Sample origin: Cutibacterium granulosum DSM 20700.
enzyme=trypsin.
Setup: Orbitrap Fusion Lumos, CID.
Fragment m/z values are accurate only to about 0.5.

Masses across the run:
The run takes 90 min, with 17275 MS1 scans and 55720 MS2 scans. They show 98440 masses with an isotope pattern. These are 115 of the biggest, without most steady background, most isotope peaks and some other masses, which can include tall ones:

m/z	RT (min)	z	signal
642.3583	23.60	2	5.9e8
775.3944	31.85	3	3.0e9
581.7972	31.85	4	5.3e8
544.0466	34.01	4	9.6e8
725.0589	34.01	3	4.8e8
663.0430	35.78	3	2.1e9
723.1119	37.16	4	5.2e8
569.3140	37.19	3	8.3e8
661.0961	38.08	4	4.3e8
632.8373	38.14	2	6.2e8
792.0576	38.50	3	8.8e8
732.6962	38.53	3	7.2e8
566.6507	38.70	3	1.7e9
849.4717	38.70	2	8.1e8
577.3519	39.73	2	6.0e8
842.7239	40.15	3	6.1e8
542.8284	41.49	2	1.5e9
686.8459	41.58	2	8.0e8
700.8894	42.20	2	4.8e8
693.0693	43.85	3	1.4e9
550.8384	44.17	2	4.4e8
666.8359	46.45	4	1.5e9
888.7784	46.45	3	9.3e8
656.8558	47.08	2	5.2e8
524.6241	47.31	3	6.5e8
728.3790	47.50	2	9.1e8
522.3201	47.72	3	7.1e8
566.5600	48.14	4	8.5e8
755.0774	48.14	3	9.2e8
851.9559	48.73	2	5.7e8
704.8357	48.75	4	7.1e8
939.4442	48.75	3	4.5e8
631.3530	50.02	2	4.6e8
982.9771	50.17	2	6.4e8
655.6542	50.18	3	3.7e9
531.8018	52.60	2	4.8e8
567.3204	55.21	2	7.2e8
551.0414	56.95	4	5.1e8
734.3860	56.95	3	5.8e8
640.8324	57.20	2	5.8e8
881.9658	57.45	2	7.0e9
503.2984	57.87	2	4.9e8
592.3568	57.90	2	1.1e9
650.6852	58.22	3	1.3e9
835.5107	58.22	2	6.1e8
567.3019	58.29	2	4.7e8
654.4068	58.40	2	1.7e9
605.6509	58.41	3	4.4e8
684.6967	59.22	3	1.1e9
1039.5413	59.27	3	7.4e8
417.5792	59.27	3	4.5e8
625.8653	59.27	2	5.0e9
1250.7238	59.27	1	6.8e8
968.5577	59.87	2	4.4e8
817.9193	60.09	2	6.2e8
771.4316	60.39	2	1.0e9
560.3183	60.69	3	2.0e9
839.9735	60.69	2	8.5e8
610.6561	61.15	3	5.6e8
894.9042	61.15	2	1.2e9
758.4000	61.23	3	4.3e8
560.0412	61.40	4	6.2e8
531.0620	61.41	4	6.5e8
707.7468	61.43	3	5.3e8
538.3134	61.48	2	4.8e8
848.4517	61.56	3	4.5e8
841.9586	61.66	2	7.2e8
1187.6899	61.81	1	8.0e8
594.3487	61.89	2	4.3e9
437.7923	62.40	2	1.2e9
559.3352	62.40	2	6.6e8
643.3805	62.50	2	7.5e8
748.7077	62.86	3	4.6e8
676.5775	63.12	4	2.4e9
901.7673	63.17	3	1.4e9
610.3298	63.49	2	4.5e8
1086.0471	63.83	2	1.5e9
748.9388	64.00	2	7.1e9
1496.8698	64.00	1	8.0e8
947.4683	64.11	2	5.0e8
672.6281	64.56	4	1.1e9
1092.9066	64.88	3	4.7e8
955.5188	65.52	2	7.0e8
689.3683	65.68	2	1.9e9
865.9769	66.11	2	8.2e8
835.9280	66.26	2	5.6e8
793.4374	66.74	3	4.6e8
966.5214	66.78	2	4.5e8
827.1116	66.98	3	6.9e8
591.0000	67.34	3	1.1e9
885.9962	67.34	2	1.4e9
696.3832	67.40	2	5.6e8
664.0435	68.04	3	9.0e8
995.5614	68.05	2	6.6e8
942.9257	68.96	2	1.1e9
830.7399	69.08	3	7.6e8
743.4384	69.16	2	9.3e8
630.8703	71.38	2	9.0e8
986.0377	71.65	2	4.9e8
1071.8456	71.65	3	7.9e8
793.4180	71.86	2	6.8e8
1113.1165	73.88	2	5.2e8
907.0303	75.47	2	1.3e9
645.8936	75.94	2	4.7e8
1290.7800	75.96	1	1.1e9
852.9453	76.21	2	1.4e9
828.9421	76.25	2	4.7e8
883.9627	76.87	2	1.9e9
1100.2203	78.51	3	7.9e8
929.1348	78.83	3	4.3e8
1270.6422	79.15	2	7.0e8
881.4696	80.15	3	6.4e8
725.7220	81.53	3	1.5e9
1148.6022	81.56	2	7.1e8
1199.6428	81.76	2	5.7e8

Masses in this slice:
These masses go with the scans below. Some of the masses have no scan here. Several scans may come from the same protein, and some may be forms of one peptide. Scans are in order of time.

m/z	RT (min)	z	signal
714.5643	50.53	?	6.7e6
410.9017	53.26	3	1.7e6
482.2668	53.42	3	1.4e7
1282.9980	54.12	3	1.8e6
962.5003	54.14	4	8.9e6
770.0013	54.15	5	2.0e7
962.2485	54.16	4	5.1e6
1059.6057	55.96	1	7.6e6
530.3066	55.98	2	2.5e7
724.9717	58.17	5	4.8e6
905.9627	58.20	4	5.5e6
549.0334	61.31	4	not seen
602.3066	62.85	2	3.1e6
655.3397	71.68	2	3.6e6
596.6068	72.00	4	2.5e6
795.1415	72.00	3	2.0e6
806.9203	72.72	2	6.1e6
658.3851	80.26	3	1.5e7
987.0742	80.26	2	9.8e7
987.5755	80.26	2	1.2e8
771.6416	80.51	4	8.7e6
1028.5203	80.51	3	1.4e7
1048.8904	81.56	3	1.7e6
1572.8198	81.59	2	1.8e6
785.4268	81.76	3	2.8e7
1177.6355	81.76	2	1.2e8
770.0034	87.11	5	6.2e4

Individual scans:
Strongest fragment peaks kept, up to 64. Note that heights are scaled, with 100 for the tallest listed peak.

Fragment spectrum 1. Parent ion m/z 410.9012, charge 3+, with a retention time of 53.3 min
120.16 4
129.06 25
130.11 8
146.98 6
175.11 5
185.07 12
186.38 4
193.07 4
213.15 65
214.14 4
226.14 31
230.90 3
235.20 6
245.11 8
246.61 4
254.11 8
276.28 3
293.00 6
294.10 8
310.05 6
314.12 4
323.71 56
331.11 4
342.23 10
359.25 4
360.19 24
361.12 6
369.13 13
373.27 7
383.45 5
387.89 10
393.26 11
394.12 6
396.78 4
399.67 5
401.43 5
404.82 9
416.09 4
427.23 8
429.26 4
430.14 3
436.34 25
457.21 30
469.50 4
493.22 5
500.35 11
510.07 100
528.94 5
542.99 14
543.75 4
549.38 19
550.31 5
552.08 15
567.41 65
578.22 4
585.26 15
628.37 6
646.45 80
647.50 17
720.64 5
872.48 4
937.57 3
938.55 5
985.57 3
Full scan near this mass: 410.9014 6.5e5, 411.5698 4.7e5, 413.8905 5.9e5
Fragment annotation: 393.26 y3 +VFK | 549.38 y5 +GV | 646.45 y6 +P | 323.71 y6^2+ | 387.89 y7^2+ +K | 436.34 y8^2+ +P | 510.07 y9^2+ +F | 567.41 y10^2+ +D | 213.15 b2 +PD | 360.19 b3 +F | 457.21 b4 +P | 585.26 b5 +K | 937.57 b9 | 469.50 b9^2+ | 542.99 b10^2+ +F | 129.06 y1-H2O | 276.28 y2-H2O | 185.07 a2 | 429.26 a4 | 404.82 parent-H2O^3+ | 120.16 F immonium | 361.12 b3 13C | 550.31 y5 13C | 647.50 y6 13C
Plausible peptides:
1. PDFPKPGVVFK (confidence 99%)

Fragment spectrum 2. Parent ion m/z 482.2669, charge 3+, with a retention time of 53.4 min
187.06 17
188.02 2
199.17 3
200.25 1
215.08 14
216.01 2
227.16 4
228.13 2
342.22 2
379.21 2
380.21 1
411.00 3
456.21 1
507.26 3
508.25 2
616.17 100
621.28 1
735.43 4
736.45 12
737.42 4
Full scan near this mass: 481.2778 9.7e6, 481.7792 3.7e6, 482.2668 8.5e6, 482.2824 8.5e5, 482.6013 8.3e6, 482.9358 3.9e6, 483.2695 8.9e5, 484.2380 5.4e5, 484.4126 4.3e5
Fragment annotation: 616.17 y11^2+ | 411.00 y11^3+ | 215.08 b2 +DV | 187.06 a2
Plausible peptides:
1. DVPDFPKPGVVFK (confidence 60%)
2. none of these (confidence 40%)

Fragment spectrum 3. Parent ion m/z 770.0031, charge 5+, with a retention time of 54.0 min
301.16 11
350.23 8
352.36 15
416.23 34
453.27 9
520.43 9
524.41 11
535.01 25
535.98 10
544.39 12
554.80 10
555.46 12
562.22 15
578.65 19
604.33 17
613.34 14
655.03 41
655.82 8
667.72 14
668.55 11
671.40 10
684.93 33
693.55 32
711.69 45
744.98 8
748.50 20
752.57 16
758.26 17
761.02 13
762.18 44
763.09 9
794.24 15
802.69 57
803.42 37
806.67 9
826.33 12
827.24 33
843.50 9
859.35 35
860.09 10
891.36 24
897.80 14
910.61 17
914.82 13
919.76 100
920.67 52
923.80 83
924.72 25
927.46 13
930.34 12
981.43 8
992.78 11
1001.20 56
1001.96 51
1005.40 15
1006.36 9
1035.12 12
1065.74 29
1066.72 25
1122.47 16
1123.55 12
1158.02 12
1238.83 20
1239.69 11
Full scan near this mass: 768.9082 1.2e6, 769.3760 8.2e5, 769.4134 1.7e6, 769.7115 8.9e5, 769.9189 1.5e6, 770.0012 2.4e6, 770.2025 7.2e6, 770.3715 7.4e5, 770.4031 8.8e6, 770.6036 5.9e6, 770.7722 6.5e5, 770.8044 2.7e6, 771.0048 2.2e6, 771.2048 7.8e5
Fragment annotation: 416.23 y4 | 544.39 y5 +K | 843.50 y8 +DAI | 554.80 y10^2+ +HQ | 655.03 y12^2+ +TV | 711.69 y13^2+ +L | 762.18 y14^2+ +T | 919.76 y17^2+ +GEE | 1001.20 y18^2+ +Y | 1065.74 y19^2+ +E | 1122.47 y20^2+ +L | 1158.02 y21^2+ +A | 981.43 y26^3+ | 524.41 b5 | 806.67 b8 +PGQ | 453.27 b9^2+ +V | 535.01 b10^2+ +Y | 578.65 b11^2+ +S | 693.55 b13^2+ +ET | 802.69 b15^2+ +FA | 859.35 b16^2+ +L | 923.80 b17^2+ +E | 1005.40 b18^2+ +Y | 301.16 y3-H2O | 604.33 b6-NH3 or y11^2+
Plausible peptides:
1. KPGKLPGQVYSETFALEYGEETLTVHQDAIKPGSR (confidence 99%)

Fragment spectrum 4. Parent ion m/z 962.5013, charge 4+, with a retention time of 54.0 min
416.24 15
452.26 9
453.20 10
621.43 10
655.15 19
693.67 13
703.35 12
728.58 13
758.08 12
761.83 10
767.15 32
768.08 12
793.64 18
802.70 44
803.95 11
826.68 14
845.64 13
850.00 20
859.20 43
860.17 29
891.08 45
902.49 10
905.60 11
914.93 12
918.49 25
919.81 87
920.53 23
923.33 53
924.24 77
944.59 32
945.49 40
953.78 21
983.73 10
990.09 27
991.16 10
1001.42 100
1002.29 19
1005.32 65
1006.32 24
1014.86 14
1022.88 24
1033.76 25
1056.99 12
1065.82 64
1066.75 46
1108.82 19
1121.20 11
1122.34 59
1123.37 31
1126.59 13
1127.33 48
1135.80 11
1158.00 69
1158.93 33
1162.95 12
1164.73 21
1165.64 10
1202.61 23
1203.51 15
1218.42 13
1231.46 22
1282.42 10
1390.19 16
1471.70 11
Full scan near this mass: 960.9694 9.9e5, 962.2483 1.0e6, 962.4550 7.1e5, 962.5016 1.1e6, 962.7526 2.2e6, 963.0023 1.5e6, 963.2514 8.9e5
Fragment annotation: 416.24 y4 | 728.58 y7 +AIK | 655.15 y12^2+ | 826.68 y15^2+ +ETL | 891.08 y16^2+ +E | 919.81 y17^2+ +G | 1001.42 y18^2+ +Y | 1065.82 y19^2+ +E | 1122.34 y20^2+ +L | 1158.00 y21^2+ +A | 1231.46 y22^2+ +F | 1471.70 y26^2+ | 621.43 b6 | 905.60 b9 +GQV | 453.20 b9^2+ | 693.67 b13^2+ | 767.15 b14^2+ +F | 802.70 b15^2+ +A | 859.20 b16^2+ +L | 923.33 b17^2+ +E | 1005.32 b18^2+ +Y | 1033.76 b19^2+ +G | 1162.95 b21^2+ +EE
Plausible peptides:
1. KPGKLPGQVYSETFALEYGEETLTVHQDAIKPGSR as its M+1 isotope (confidence 60%)
2. KPGKLPGQVYSETFALEYGEETLTVHQ(+0.98)DAIKPGSR (confidence 10%)
3. none of these (confidence 30%)
The extra dalton could be deamidation or an isotope peak.

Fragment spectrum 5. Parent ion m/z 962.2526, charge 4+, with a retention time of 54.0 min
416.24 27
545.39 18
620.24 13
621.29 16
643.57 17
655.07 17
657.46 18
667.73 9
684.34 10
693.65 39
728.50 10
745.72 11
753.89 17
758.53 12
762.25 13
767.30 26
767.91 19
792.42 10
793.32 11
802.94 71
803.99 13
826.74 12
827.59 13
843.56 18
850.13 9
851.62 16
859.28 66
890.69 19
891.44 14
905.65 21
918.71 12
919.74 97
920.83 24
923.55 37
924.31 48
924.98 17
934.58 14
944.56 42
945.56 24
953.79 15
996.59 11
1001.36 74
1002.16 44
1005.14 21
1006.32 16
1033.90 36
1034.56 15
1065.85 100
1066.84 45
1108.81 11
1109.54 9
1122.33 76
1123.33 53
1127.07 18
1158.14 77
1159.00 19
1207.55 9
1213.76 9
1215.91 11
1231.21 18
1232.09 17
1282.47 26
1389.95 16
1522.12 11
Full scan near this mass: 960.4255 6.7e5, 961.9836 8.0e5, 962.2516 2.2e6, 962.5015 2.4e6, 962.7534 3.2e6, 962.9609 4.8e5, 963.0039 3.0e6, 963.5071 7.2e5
Same neutral mass as scan 3, at another charge and at about the same time. The peaks in common include scan 3's b18^2+, y4, y8, y12^2+, y17^2+, y18^2+, y19^2+ and y20^2+.
Fragment annotation: 416.24 y4 | 657.46 y6 +IK | 728.50 y7 +A | 843.56 y8 +D | 1207.55 y11 +VHQ | 655.07 y12^2+ +T | 826.74 y15^2+ +ETL | 919.74 y17^2+ +GE | 1001.36 y18^2+ +Y | 1065.85 y19^2+ +E | 1122.33 y20^2+ +L | 1231.21 y22^2+ +FA | 1389.95 y25^2+ +SET | 621.29 b6 | 905.65 b9 +GQV | 693.65 b13^2+ | 859.28 b16^2+ +FAL | 923.55 b17^2+ +E | 1005.14 b18^2+ +Y | 1033.90 b19^2+ +G
Plausible peptides:
1. KPGKLPGQVYSETFALEYGEETLTVHQDAIKPGSR (confidence 99%)

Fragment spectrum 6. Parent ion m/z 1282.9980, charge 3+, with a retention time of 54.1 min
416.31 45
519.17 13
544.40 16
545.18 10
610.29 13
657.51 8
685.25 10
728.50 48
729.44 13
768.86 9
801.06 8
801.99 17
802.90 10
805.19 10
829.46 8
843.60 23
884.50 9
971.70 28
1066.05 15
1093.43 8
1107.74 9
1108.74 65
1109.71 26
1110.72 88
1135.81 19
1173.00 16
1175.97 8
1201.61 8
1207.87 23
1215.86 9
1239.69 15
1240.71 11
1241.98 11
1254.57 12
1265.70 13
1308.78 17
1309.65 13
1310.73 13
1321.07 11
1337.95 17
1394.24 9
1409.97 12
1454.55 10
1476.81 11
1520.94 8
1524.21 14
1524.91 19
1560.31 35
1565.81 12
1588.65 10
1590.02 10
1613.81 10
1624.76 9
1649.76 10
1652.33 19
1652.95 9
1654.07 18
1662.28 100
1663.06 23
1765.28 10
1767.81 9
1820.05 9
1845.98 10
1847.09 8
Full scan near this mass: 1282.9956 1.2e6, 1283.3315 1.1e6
Fragment annotation: 416.31 y4 | 544.40 y5 +K | 657.51 y6 +I | 728.50 y7 +A | 843.60 y8 +D | 1652.95 y15 | 1066.05 y19^2+ | 1613.81 y29^2+ | 1662.28 y30^2+ +P | 1108.74 y30^3+ | 1845.98 b17 | 1560.31 b28^2+ | 1652.33 b30^2+ +AI | 1765.28 b32^2+ +KP | 1337.95 y24-H2O^2+ | 729.44 y7 13C | 1847.09 b17 13C
Plausible peptides:
1. KPGKLPGQVYSETFALEYGEETLTVHQ(+0.98)DAIKPGSR (confidence 25%)
2. KPGKLPGQ(+0.98)VYSETFALEYGEETLTVHQDAIKPGSR (confidence 15%)
3. none of these (confidence 60%)
Localization is not certain.

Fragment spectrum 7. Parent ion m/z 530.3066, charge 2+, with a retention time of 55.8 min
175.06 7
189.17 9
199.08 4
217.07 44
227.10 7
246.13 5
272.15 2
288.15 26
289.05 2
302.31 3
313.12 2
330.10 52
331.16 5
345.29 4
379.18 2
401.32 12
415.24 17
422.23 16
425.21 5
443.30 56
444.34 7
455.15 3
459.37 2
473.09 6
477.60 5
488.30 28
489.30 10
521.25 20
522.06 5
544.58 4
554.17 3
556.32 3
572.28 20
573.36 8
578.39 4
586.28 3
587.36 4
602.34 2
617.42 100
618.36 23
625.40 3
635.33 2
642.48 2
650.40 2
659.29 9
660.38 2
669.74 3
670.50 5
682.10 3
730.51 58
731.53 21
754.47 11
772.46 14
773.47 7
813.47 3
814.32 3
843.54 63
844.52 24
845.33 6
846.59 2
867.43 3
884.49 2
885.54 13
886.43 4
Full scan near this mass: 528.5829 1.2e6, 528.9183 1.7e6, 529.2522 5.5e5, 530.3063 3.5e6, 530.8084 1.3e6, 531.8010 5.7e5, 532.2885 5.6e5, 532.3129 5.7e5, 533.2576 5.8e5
Fragment annotation: 175.06 y1 +R | 288.15 y2 +I | 401.32 y3 +L | 488.30 y4 +S | 617.42 y5 +E | 730.51 y6 +I | 843.54 y7 +L | 422.23 y7^2+ | 217.07 b2 +SE | 330.10 b3 +L | 443.30 b4 +I | 572.28 b5 +E | 659.29 b6 +S | 772.46 b7 +L | 885.54 b8 +I | 199.08 b2-H2O | 425.21 b4-H2O | 754.47 b7-H2O | 867.43 b8-H2O | 189.17 a2 | 415.24 a4 | 521.25 parent-H2O^2+ | 444.34 b4 13C | 489.30 y4 13C | 573.36 b5 13C | 618.36 y5 13C | 660.38 b6 13C | 731.53 y6 13C | 773.47 b7 13C | 844.52 y7 13C | 886.43 b8 13C
Plausible peptides:
1. SELIESLIR (confidence 99%)

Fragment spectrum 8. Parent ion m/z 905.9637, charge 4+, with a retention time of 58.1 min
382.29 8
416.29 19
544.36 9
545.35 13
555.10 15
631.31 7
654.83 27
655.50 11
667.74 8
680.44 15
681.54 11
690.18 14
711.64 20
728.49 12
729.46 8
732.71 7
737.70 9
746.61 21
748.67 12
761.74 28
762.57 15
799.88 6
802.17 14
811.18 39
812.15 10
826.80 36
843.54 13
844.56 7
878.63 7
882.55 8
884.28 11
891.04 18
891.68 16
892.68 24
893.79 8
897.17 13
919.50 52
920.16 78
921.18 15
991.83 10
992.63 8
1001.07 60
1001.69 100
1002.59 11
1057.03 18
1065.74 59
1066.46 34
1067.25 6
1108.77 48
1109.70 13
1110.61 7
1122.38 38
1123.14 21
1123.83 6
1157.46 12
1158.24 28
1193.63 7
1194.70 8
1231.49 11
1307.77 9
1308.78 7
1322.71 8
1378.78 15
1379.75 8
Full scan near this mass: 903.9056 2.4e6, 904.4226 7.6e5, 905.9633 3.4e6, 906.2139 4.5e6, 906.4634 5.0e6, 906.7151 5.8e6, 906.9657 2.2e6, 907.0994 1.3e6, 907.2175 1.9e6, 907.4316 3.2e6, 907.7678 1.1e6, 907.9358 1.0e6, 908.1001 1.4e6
Compared with scan 3, this peptide measures about 225.15 Da lighter. Shared peaks include scan 3's y4, y5, y10^2+, y17^2+, y18^2+, y19^2+ and y20^2+. Moved by the same mass, divided by the ion's charge: that scan's b15^2+ to 690.18 (b13^2+ here), b16^2+ to 746.61 (b14^2+ here), b17^2+ to 811.18 (b15^2+ here), b18^2+ to 892.68 (b16^2+ here).
Fragment annotation: 416.29 y4 | 544.36 y5 +K | 728.49 y7 +AI | 1108.77 y10 +HQD | 555.10 y10^2+ | 826.80 y15^2+ | 891.04 y16^2+ +E | 919.50 y17^2+ +G | 1001.07 y18^2+ +Y | 1065.74 y19^2+ +E | 1122.38 y20^2+ +L | 748.67 y20^3+ | 1231.49 y22^2+ +FA | 680.44 b7 | 1307.77 b12 | 1378.78 b13 +A | 690.18 b13^2+ | 746.61 b14^2+ +L | 811.18 b15^2+ +E | 892.68 b16^2+ +Y | 654.83 y12^2+ or b12^2+ | 843.54 y8 or b8 | 1157.46 b21^2+ or y21^2+ | 1109.70 y10 13C | 1379.75 b13 13C
Plausible peptides:
1. GKLPGQVYSETFALEYGEETLTVHQDAIKPGSR (confidence 99%)

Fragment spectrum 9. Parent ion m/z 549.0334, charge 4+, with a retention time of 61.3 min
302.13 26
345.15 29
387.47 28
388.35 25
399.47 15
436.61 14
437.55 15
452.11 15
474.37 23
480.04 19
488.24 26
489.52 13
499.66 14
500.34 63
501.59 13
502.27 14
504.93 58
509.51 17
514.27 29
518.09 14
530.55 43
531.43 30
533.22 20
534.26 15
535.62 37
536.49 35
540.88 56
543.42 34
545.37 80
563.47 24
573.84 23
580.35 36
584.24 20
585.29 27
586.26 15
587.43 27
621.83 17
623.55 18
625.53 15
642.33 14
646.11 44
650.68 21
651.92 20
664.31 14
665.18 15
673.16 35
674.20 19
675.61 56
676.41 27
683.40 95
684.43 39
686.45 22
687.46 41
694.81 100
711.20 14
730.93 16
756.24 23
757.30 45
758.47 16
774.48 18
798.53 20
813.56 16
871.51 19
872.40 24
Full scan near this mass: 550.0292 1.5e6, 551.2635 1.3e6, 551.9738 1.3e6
Fragment annotation: no assignments
Plausible peptides: unassigned

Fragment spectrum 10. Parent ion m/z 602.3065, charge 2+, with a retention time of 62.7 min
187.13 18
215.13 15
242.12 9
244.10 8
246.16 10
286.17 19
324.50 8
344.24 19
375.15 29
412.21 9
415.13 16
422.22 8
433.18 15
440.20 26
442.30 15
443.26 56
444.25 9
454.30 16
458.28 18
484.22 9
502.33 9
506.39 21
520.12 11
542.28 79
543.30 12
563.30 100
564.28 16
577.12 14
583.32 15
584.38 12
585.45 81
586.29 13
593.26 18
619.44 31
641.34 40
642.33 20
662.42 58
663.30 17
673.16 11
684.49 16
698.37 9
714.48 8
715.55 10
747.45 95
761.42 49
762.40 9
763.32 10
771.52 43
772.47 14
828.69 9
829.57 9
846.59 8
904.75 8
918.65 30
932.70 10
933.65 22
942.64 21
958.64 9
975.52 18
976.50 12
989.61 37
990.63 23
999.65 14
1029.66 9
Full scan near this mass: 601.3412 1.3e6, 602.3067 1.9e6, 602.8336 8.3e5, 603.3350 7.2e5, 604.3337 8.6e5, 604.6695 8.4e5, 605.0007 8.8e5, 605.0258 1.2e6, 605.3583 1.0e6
Fragment annotation: 246.16 y2 +AR | 375.15 y3 +E | 506.39 y4 +M | 563.30 y5 +G | 662.42 y6 +V | 761.42 y7 +V | 975.52 y9 +DV | 344.24 b3 +DID | 443.26 b4 +V | 542.28 b5 +V | 641.34 b6 +V | 698.37 b7 +G | 1029.66 b10 +MEA | 593.26 parent-H2O^2+ | 444.25 b4 13C | 543.30 b5 13C | 564.28 y5 13C | 642.33 b6 13C | 663.30 y6 13C | 762.40 y7 13C | 976.50 y9 13C
Plausible peptides:
1. DIDVVVGMEAR (confidence 99%)

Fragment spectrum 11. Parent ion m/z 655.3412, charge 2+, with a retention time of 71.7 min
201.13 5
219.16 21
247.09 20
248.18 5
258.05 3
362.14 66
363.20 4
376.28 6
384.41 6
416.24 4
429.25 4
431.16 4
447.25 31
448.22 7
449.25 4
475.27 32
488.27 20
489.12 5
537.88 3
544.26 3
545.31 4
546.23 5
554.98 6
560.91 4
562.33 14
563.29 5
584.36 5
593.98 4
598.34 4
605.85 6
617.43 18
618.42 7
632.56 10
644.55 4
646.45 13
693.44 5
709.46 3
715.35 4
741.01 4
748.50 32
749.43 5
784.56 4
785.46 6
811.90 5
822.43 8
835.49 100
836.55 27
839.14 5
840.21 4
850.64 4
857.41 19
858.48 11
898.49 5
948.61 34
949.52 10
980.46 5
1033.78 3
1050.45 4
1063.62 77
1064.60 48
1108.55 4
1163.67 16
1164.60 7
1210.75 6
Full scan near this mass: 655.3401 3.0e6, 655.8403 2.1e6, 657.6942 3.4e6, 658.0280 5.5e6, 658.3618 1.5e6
Fragment annotation: 488.27 y4 | 617.43 y5 +E | 748.50 y6 +M | 835.49 y7 +S | 948.61 y8 +I | 1063.62 y9 +D | 1210.75 y10 +F | 605.85 y10^2+ | 247.09 b2 +VF | 362.14 b3 +D | 475.27 b4 +I | 562.33 b5 +S | 693.44 b6 +M | 822.43 b7 +E | 1050.45 b9 +DL | 1163.67 b10 +L | 544.26 b5-H2O | 219.16 a2 | 447.25 a4 | 646.45 parent-H2O^2+ | 363.20 b3 13C | 489.12 y4 13C | 563.29 b5 13C | 618.42 y5 13C | 749.43 y6 13C | 836.55 y7 13C | 949.52 y8 13C | 1064.60 y9 13C | 1164.60 b10 13C
Plausible peptides:
1. VFDISMEDLLK (confidence 99%)

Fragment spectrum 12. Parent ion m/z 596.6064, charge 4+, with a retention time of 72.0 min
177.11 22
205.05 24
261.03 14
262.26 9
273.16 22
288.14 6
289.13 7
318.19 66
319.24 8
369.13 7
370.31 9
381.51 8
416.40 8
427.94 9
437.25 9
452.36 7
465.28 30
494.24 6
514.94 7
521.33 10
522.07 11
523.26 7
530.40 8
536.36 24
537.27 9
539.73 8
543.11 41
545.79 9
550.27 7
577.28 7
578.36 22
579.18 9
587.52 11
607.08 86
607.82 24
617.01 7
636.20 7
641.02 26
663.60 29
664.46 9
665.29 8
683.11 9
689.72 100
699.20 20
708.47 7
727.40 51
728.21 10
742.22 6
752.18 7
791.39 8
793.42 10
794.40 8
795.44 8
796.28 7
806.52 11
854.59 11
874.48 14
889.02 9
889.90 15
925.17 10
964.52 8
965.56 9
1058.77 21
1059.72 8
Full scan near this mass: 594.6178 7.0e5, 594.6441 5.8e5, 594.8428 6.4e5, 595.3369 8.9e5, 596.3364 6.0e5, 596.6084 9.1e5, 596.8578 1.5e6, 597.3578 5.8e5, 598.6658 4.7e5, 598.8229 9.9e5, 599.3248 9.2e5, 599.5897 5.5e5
Fragment annotation: 543.11 y10^2+ | 607.08 y12^2+ +GA | 663.60 y13^2+ +I | 699.20 y14^2+ +A | 791.39 y16^2+ +AL | 889.02 y18^2+ +PV | 617.01 y19^3+ +A | 689.72 y21^3+ +FA | 205.05 b2 +GF | 318.19 b3 +L | 465.28 b4 +F | 536.36 b5 +A | 874.48 b9 | 1058.77 b11 +LA | 577.28 b12-H2O^2+ | 177.11 a2 | 727.40 y22^3+ or b22^3+ | 537.27 b5 13C | 1059.72 b11 13C
Plausible peptides:
1. GFLFAAPVALAIGAGFVPVRKPGK (confidence 99%)

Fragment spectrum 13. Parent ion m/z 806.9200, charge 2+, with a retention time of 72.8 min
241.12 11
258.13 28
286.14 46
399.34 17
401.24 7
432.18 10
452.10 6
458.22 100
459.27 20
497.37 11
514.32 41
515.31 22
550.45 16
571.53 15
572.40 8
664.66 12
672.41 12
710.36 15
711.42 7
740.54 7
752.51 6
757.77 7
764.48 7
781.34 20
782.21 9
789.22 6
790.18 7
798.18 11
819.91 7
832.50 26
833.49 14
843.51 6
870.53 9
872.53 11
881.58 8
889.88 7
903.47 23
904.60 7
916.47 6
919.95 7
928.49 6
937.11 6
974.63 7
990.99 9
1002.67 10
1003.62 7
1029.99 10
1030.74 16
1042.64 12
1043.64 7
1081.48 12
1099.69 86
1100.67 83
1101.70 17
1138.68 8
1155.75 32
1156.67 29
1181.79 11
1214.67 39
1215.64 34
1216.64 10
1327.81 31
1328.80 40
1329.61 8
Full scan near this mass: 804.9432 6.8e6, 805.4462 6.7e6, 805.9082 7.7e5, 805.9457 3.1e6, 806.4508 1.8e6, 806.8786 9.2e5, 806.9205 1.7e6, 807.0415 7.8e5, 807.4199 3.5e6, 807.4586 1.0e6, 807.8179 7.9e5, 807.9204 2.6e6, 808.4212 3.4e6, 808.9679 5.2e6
Fragment annotation: 458.22 y3 +PWR | 571.53 y4 +L | 672.41 y5 +T | 832.50 y6 +C(+57.02) | 903.47 y7 +A | 1002.67 y8 +V | 1099.69 y9 +P | 550.45 y9^2+ | 1214.67 y10 +D | 1327.81 y11 +L | 664.66 y11^2+ | 286.14 b2 +WV | 399.34 b3 +L | 514.32 b4 +D | 710.36 b6 +PV | 781.34 b7 +A | 1042.64 b9 +C(+57.02)T | 1155.75 b10 +L | 764.48 b7-NH3 | 1138.68 b10-NH3 | 258.13 a2 | 798.18 parent-H2O^2+ | 459.27 y3 13C | 711.42 b6 13C | 782.21 b7 13C | 833.49 y6 13C | 904.60 y7 13C | 1003.62 y8 13C | 1043.64 b9 13C | 1156.67 b10 13C | 1215.64 y10 13C
Plausible peptides:
1. WVLDPVAC(+57.02)TLPWR (confidence 99%)

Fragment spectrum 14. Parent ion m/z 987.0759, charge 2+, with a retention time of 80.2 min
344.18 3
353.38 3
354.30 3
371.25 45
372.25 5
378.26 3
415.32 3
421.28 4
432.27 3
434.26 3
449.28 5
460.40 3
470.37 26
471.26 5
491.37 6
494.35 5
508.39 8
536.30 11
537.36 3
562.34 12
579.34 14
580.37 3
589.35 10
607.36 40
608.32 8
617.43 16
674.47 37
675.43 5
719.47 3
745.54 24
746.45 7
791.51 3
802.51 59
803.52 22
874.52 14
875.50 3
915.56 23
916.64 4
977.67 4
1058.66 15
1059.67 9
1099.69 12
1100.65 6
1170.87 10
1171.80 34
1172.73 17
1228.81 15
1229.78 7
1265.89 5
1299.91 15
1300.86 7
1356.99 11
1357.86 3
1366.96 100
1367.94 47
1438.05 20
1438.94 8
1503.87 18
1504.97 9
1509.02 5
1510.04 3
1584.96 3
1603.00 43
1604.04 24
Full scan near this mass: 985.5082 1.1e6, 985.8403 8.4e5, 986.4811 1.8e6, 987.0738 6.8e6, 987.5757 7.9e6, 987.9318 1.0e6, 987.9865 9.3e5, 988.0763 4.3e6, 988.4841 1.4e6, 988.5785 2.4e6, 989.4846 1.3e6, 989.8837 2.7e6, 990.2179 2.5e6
Against scan 12, this peptide measures about 410.26 Da lighter. Shared peaks include that scan's b5, b9 and b11.
Fragment annotation: 371.25 y3 +PVR | 470.37 y4 +V | 617.43 y5 +F | 674.47 y6 +G | 745.54 y7 +A | 802.51 y8 +G | 915.56 y9 +I | 1099.69 y11 +LA | 1170.87 y12 +A | 1366.96 y14 +PV | 1438.05 y15 +A | 719.47 y15^2+ | 1509.02 y16 +A | 536.30 b5 | 607.36 b6 +A | 803.52 b8 +PV | 874.52 b9 +A | 1058.66 b11 +LA | 1171.80 b12 +I | 1228.81 b13 +G | 1299.91 b14 +A | 1356.99 b15 +G | 1503.87 b16 +F | 1603.00 b17 +V | 353.38 y3-H2O | 354.30 y3-NH3 | 589.35 b6-H2O | 1584.96 b17-H2O | 508.39 a5 | 579.34 a6 | 372.25 y3 13C | 471.26 y4 13C | 537.36 b5 13C | 608.32 b6 13C | 675.43 y6 13C | 746.45 y7 13C | 875.50 b9 13C | 916.64 y9 13C | 1059.67 b11 13C | 1100.65 y11 13C | 1172.73 b12 13C | 1229.78 b13 13C | 1300.86 b14 13C | 1357.86 b15 13C | 1367.94 y14 13C | 1438.94 y15 13C | 1504.97 b16 13C | 1510.04 y16 13C | 1604.04 b17 13C
Plausible peptides:
1. GFLFAAPVALAIGAGFVPVR (confidence 99%)

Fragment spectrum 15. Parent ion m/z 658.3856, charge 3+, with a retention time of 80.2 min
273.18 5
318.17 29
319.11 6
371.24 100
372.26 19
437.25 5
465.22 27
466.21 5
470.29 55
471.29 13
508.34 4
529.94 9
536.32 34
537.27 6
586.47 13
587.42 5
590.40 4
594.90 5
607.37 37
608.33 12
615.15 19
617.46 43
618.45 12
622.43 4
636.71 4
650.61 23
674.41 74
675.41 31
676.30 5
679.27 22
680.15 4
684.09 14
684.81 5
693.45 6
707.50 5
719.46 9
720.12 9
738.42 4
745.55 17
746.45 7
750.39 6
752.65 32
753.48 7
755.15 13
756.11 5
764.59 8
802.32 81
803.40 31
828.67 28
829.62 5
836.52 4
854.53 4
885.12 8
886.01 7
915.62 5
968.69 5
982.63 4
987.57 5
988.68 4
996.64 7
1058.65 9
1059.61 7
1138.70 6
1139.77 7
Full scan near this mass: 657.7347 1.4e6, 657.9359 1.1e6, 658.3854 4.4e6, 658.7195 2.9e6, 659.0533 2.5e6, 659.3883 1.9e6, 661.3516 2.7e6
The same neutral mass as scan 14, at another charge and at about the same time. Recurring here: scan 14's b11, y3, y4, y5, y6, y7, y9 and y15^2+.
Fragment annotation: 371.24 y3 +PVR | 470.29 y4 +V | 617.46 y5 +F | 674.41 y6 +G | 745.55 y7 +A | 915.62 y9 +IG | 684.09 y14^2+ | 719.46 y15^2+ +A | 755.15 y16^2+ +A | 828.67 y17^2+ +F | 885.12 y18^2+ +L | 318.17 b3 +GFL | 465.22 b4 +F | 536.32 b5 +A | 607.37 b6 +A | 987.57 b10 | 1058.65 b11 +A | 529.94 b11^2+ | 586.47 b12^2+ +I | 615.15 b13^2+ +G | 650.61 b14^2+ +A | 679.27 b15^2+ +G | 752.65 b16^2+ +F | 437.25 a4 | 508.34 a5 | 802.32 y8 or b17^2+ | 372.26 y3 13C | 466.21 b4 13C | 471.29 y4 13C | 537.27 b5 13C | 608.33 b6 13C | 618.45 y5 13C | 675.41 y6 13C | 746.45 y7 13C | 988.68 b10 13C | 1059.61 b11 13C
Plausible peptides:
1. GFLFAAPVALAIGAGFVPVR (confidence 99%)

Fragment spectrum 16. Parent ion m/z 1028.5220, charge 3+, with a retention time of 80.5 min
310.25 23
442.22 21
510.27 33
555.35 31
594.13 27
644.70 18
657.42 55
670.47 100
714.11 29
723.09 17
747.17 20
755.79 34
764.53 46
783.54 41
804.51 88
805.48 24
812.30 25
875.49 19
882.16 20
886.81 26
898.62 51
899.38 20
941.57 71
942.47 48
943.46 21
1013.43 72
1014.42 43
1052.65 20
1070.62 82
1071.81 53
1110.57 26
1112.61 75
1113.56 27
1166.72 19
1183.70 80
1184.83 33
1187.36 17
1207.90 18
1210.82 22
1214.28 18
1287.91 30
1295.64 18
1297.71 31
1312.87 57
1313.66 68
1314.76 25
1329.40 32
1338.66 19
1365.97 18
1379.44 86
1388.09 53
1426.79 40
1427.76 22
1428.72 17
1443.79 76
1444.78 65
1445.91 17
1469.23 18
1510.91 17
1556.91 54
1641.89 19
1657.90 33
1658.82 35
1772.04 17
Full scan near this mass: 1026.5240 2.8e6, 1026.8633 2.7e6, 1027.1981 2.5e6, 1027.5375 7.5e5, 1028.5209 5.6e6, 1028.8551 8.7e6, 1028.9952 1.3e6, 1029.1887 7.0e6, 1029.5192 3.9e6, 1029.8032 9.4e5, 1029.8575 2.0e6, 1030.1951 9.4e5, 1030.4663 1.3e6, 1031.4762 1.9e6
Fragment annotation: 310.25 y2 +YK | 510.27 y4 +TV | 657.42 y5 +F | 804.51 y6 +F | 941.57 y7 +H | 1070.62 y8 +E | 1183.70 y9 +I | 1312.87 y10 +E | 1443.79 y11 +M | 1556.91 y12 +L | 1657.90 y13 +T | 1207.90 y20^2+ | 442.22 b4 | 555.35 b5 +I | 670.47 b6 +D | 783.54 b7 +I | 898.62 b8 +D | 1013.43 b9 +D | 1112.61 b10 +V | 1313.66 b12 +SN | 1426.79 b13 +L | 714.11 b13^2+ | 764.53 b14^2+ +T | 1772.04 b16 +LM | 1214.28 b21^2+ | 1287.91 b22^2+ +F | 1388.09 b24^2+ +TV | 1469.23 b25^2+ +Y | 1052.65 y8-H2O | 1166.72 y9-NH3 | 1329.40 b23-H2O^2+ | 1295.64 b12-H2O or y10-NH3 | 805.48 y6 13C | 942.47 y7 13C | 1014.42 b9 13C | 1071.81 y8 13C | 1113.56 b10 13C | 1184.83 y9 13C | 1314.76 b12 13C | 1427.76 b13 13C | 1444.78 y11 13C | 1658.82 y13 13C
Plausible peptides:
1. RDGLIDIDDVSNLTLMEIEHFFTVYK (confidence 99%)

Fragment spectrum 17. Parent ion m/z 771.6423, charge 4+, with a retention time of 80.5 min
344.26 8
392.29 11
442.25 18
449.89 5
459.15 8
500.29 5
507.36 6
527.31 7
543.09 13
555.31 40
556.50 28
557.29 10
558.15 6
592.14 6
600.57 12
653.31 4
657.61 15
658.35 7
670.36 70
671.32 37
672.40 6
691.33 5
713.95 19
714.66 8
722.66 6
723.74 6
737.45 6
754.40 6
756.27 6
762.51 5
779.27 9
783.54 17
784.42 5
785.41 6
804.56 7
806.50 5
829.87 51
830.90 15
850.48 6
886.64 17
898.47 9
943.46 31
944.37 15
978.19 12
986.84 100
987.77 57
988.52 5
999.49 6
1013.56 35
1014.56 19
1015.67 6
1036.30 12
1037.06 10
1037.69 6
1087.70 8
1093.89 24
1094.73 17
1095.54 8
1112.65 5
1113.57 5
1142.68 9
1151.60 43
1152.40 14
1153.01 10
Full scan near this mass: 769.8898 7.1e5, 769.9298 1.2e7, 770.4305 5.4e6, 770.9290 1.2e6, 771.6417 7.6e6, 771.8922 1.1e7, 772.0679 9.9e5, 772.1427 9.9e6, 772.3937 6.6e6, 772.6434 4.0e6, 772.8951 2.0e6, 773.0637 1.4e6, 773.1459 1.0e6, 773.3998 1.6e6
The same neutral mass as scan 16, in a different charge state and at about the same time. The peaks in common include scan 16's b5, b6, b7, b8, b9, b10, b13^2+ and y6.
Fragment annotation: 804.56 y6 | 829.87 y13^2+ | 943.46 y15^2+ +NL | 986.84 y16^2+ +S | 1036.30 y17^2+ +V | 1093.89 y18^2+ +D | 442.25 b4 | 555.31 b5 +I | 670.36 b6 +D | 783.54 b7 +I | 898.47 b8 +D | 449.89 b8^2+ | 1013.56 b9 +D | 507.36 b9^2+ | 1112.65 b10 +V | 600.57 b11^2+ +S | 713.95 b13^2+ +NL | 653.31 b6-NH3 | 392.29 y3-NH3 or b7^2+ | 671.32 b6 13C | 784.42 b7 13C | 1014.56 b9 13C
Plausible peptides:
1. RDGLIDIDDVSNLTLMEIEHFFTVYK (confidence 99%)

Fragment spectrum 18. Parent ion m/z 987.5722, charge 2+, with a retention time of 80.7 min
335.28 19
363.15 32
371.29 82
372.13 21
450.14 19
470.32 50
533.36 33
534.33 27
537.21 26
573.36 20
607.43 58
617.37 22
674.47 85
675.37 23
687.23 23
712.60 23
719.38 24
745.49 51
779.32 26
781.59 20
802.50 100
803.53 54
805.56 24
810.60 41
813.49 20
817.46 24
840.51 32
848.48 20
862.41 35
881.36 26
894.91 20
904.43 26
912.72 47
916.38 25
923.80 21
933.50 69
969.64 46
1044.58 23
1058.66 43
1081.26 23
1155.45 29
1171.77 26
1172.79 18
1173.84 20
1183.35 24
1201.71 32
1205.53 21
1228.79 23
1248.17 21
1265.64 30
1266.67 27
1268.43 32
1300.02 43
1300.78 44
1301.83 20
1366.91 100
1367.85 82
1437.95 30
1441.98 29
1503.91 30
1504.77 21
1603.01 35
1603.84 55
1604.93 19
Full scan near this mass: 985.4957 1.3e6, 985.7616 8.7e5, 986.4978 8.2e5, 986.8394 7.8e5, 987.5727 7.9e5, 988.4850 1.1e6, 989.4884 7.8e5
Fragment annotation: 371.29 y3 +PVR | 470.32 y4 +V | 617.37 y5 +F | 674.47 y6 +G | 745.49 y7 +A | 802.50 y8 +G | 1366.91 y14 | 1437.95 y15 +A | 607.43 b6 | 1058.66 b11 | 1171.77 b12 +I | 1228.79 b13 +G | 1503.91 b16 +AGF | 1603.01 b17 +V | 969.64 b10-H2O or y10-NH3 | 372.13 y3 13C | 675.37 y6 13C | 1172.79 b12 13C | 1367.85 y14 13C | 1504.77 b16 13C
Plausible peptides:
1. GFLFAAPVALAIGAGFVPVR as its M+1 isotope (confidence 99%)

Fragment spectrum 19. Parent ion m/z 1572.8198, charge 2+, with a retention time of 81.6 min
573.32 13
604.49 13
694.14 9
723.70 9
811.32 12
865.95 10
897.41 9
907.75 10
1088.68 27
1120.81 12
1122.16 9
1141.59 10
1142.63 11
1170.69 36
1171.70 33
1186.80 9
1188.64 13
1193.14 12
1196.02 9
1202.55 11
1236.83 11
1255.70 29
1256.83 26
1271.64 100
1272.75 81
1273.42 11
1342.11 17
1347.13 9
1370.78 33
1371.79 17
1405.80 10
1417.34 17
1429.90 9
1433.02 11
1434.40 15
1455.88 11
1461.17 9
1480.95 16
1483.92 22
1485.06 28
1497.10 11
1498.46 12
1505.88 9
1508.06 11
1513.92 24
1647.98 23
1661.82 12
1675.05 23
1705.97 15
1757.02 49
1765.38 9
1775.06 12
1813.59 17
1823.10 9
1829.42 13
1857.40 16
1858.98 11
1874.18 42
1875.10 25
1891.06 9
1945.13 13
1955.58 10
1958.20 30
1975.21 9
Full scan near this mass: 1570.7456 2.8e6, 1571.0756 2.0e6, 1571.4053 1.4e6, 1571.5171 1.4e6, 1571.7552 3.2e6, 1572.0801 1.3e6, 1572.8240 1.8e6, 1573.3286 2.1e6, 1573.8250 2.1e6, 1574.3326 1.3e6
Fragment annotation: 1170.69 y11 | 1271.64 y12 +T | 1370.78 y13 +V | 1483.92 y14 +L | 1256.83 b13 | 1775.06 b17 | 1874.18 b18 +V | 1975.21 b19 +T | 1480.95 b15-H2O | 1757.02 b17-H2O | 1171.70 y11 13C | 1272.75 y12 13C | 1371.79 y13 13C | 1875.10 b18 13C
Plausible peptides:
1. TVAPGSFAIALIDELYLVTPDEVAEQGGIR (confidence 60%)
2. none of these (confidence 40%)

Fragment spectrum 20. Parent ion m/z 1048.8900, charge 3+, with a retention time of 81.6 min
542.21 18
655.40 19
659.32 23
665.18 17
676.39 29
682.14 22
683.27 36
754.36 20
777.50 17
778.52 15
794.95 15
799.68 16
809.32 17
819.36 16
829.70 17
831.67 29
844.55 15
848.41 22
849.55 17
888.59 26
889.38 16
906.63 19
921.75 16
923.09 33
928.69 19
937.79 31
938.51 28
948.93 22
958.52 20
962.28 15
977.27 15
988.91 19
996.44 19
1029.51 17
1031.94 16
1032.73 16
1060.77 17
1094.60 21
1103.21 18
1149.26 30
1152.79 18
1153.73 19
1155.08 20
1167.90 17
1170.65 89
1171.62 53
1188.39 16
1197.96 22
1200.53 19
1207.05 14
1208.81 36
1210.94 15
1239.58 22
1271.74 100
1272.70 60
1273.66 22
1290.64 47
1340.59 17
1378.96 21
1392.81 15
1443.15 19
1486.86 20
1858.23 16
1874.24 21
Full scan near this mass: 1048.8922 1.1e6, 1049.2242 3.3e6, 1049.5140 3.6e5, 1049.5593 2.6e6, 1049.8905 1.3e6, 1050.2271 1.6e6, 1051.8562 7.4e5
Fragment annotation: 659.32 y6 | 829.70 y8 +VA | 958.52 y9 +E | 1170.65 y11 +PD | 1271.74 y12 +T | 844.55 b9 | 831.67 b16^2+ | 1874.24 b18 +LV | 937.79 b18^2+ | 928.69 b18-H2O^2+ | 1171.62 y11 13C | 1272.70 y12 13C
Plausible peptides:
1. TVAPGSFAIALIDELYLVTPDEVAEQGGIR (confidence 60%)
2. none of these (confidence 40%)

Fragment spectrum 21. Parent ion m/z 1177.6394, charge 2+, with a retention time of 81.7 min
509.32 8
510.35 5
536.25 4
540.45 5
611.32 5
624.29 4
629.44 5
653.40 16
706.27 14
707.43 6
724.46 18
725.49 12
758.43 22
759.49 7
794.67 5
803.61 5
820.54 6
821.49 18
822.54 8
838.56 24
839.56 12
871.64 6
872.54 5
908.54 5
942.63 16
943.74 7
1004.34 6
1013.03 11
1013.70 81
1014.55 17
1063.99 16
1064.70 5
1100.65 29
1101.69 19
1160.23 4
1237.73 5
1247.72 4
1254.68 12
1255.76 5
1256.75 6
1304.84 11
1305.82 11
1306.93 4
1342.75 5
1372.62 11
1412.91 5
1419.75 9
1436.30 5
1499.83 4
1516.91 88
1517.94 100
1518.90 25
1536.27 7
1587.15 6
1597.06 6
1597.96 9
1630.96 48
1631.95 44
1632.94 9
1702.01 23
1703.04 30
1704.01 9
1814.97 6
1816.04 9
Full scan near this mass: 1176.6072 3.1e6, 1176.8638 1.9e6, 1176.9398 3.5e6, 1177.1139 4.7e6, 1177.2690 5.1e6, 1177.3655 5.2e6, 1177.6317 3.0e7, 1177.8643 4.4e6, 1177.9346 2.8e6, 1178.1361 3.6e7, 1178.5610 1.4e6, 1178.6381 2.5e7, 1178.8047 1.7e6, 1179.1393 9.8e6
Fragment annotation: 629.44 y5 | 758.43 y6 +E | 871.64 y7 +I | 942.63 y8 +A | 1013.70 y9 +A | 1100.65 y10 +S | 1247.72 y11 +F | 1304.84 y12 +G | 1419.75 y13 +N(+0.98) | 1516.91 y14 +P | 1630.96 y15 +N | 1702.01 y16 +A | 1814.97 y17 +L | 1013.03 y19^2+ +PL | 1063.99 y20^2+ +T | 540.45 b5 | 653.40 b6 +L | 724.46 b7 +A | 838.56 b8 +N | 1254.68 b12 | 1412.91 b14 +SA | 1597.06 b16 +AI | 1499.83 y14-NH3 | 820.54 b8-H2O | 821.49 b8-NH3 | 1237.73 b12-NH3 | 759.49 y6 13C | 822.54 b8-NH3 13C | 839.56 b8 13C | 943.74 y8 13C | 1014.55 y9 13C | 1101.69 y10 13C | 1255.76 b12 13C | 1305.82 y12 13C | 1517.94 y14 13C | 1631.95 y15 13C | 1703.04 y16 13C
Plausible peptides:
1. DITPLLANPN(+0.98)GFSAAIEELVLR (confidence 95%)

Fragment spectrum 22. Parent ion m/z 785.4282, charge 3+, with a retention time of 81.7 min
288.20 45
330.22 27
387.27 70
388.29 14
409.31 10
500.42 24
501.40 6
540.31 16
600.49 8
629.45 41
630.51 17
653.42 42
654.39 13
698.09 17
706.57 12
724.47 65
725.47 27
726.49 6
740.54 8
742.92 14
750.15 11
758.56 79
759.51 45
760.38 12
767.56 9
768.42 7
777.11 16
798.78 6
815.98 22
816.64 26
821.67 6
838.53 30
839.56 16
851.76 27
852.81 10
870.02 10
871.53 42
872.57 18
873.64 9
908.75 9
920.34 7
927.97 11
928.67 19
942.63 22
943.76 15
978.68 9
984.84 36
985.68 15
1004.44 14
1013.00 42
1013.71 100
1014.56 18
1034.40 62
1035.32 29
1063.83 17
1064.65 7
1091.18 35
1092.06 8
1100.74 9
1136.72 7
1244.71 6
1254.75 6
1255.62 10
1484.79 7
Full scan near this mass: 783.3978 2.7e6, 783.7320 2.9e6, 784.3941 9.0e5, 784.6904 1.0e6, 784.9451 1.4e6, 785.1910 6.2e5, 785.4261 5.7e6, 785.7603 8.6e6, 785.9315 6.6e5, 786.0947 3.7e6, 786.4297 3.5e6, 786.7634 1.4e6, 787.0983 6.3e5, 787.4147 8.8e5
The same neutral mass as scan 21, in a different charge state and at about the same time. Shared peaks include scan 21's y5, y6, y7, y8, y9, y10, y19^2+ and y20^2+.
Fragment annotation: 288.20 y2 +LR | 387.27 y3 +V | 500.42 y4 +L | 629.45 y5 +E | 758.56 y6 +E | 871.53 y7 +I | 942.63 y8 +A | 1013.71 y9 +A | 1100.74 y10 +S | 815.98 y15^2+ | 851.76 y16^2+ +A | 1013.00 y19^2+ +PLL | 1063.83 y20^2+ +T | 330.22 b3 +DIT | 540.31 b5 +PL | 653.42 b6 +L | 724.47 b7 +A | 838.53 b8 +N | 1254.75 b12 | 798.78 b16^2+ | 927.97 b18^2+ +EE | 984.84 b19^2+ +L | 1034.40 b20^2+ +V | 740.54 y6-H2O | 750.15 y14-H2O^2+ | 409.31 b4-H2O | 698.09 b14-H2O^2+ | 388.29 y3 13C | 501.40 y4 13C | 630.51 y5 13C | 654.39 b6 13C | 725.47 b7 13C | 759.51 y6 13C | 839.56 b8 13C | 872.57 y7 13C | 943.76 y8 13C | 1014.56 y9 13C
Plausible peptides:
1. DITPLLANPN(+0.98)GFSAAIEELVLR (confidence 80%)
2. DITPLLAN(+0.98)PNGFSAAIEELVLR (confidence 15%)
Localization is not certain.

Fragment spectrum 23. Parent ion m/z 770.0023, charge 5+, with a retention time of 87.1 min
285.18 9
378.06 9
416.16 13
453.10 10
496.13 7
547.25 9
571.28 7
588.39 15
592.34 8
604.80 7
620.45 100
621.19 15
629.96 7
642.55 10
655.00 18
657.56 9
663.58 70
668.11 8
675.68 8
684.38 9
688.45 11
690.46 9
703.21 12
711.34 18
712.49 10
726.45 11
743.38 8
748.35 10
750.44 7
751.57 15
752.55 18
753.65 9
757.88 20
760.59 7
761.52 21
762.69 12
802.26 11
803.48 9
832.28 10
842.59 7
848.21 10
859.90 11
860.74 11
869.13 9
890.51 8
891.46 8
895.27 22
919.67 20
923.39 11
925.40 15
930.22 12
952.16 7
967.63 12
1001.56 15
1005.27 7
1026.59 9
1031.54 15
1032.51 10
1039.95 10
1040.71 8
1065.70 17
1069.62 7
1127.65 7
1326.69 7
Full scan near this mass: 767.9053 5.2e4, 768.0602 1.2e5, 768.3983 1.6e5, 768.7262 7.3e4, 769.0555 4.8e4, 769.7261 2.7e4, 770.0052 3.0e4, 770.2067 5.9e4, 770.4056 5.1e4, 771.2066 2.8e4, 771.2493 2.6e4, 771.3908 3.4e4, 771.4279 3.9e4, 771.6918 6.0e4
The same precursor as scan 3, but 33 min later. Recurring here: scan 3's b17^2+, b18^2+, y4, y12^2+, y17^2+ and y19^2+.
Fragment annotation: 416.16 y4 | 657.56 y6 +IK | 655.00 y12^2+ | 919.67 y17^2+ | 1065.70 y19^2+ +EY | 923.39 b17^2+ | 1005.27 b18^2+ +Y | 1127.65 a11
Plausible peptides:
1. KPGKLPGQVYSETFALEYGEETLTVHQDAIKPGSR (confidence 90%)

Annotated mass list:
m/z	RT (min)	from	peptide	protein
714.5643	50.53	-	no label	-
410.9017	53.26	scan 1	PDFPKPGVVFK	apt
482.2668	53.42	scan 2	DVPDFPKPGVVFK (uncertain)	apt, if the peptide is right
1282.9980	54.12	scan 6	KPGKLPGQVYSETFALEYGEETLTVHQ(+0.98)DAIKPGSR (only a guess)	apt, if the peptide is right
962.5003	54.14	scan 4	KPGKLPGQVYSETFALEYGEETLTVHQDAIKPGSR as its M+1 isotope (uncertain)	apt, if the peptide is right
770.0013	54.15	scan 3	KPGKLPGQVYSETFALEYGEETLTVHQDAIKPGSR	apt
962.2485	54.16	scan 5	KPGKLPGQVYSETFALEYGEETLTVHQDAIKPGSR	apt
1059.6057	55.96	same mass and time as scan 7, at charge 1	SELIESLIR	apt
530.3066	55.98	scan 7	SELIESLIR	apt
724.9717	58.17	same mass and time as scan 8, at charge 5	GKLPGQVYSETFALEYGEETLTVHQDAIKPGSR	apt
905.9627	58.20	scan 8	GKLPGQVYSETFALEYGEETLTVHQDAIKPGSR	apt
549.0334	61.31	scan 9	no label	-
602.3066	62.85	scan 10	DIDVVVGMEAR	apt
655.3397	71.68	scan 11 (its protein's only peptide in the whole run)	VFDISMEDLLK	Fe/B12 periplasmic-binding domain-containing protein (A0A9X5LW22) (rests on one peptide)
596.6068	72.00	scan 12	GFLFAAPVALAIGAGFVPVRKPGK	apt
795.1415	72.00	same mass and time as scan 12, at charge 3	GFLFAAPVALAIGAGFVPVRKPGK	apt
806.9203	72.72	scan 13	WVLDPVAC(+57.02)TLPWR	thiM
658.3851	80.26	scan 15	GFLFAAPVALAIGAGFVPVR	apt
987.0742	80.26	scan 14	GFLFAAPVALAIGAGFVPVR	apt
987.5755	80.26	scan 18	GFLFAAPVALAIGAGFVPVR as its M+1 isotope	apt
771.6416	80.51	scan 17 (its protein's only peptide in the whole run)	RDGLIDIDDVSNLTLMEIEHFFTVYK	ppa (rests on one peptide)
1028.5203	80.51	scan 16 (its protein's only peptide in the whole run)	RDGLIDIDDVSNLTLMEIEHFFTVYK	ppa (rests on one peptide)
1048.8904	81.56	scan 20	TVAPGSFAIALIDELYLVTPDEVAEQGGIR (uncertain)	thiM, if the peptide is right
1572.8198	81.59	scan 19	TVAPGSFAIALIDELYLVTPDEVAEQGGIR (uncertain)	thiM, if the peptide is right
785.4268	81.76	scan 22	DITPLLANPN(+0.98)GFSAAIEELVLR (site uncertain)	apt
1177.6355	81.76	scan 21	DITPLLANPN(+0.98)GFSAAIEELVLR	apt
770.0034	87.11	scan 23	KPGKLPGQVYSETFALEYGEETLTVHQDAIKPGSR	apt

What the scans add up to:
- Scans 1, 3, 5, 7, 8, 10, 12, 14, 15, 18, 21, 22 and 23: 8 peptides of Adenine phosphoribosyltransferase (apt, U1GMX8). These scans cover residues 5-13, 16-48 and 52-117 of its 177 residues. Scans 2, 4 and 6 may belong here too.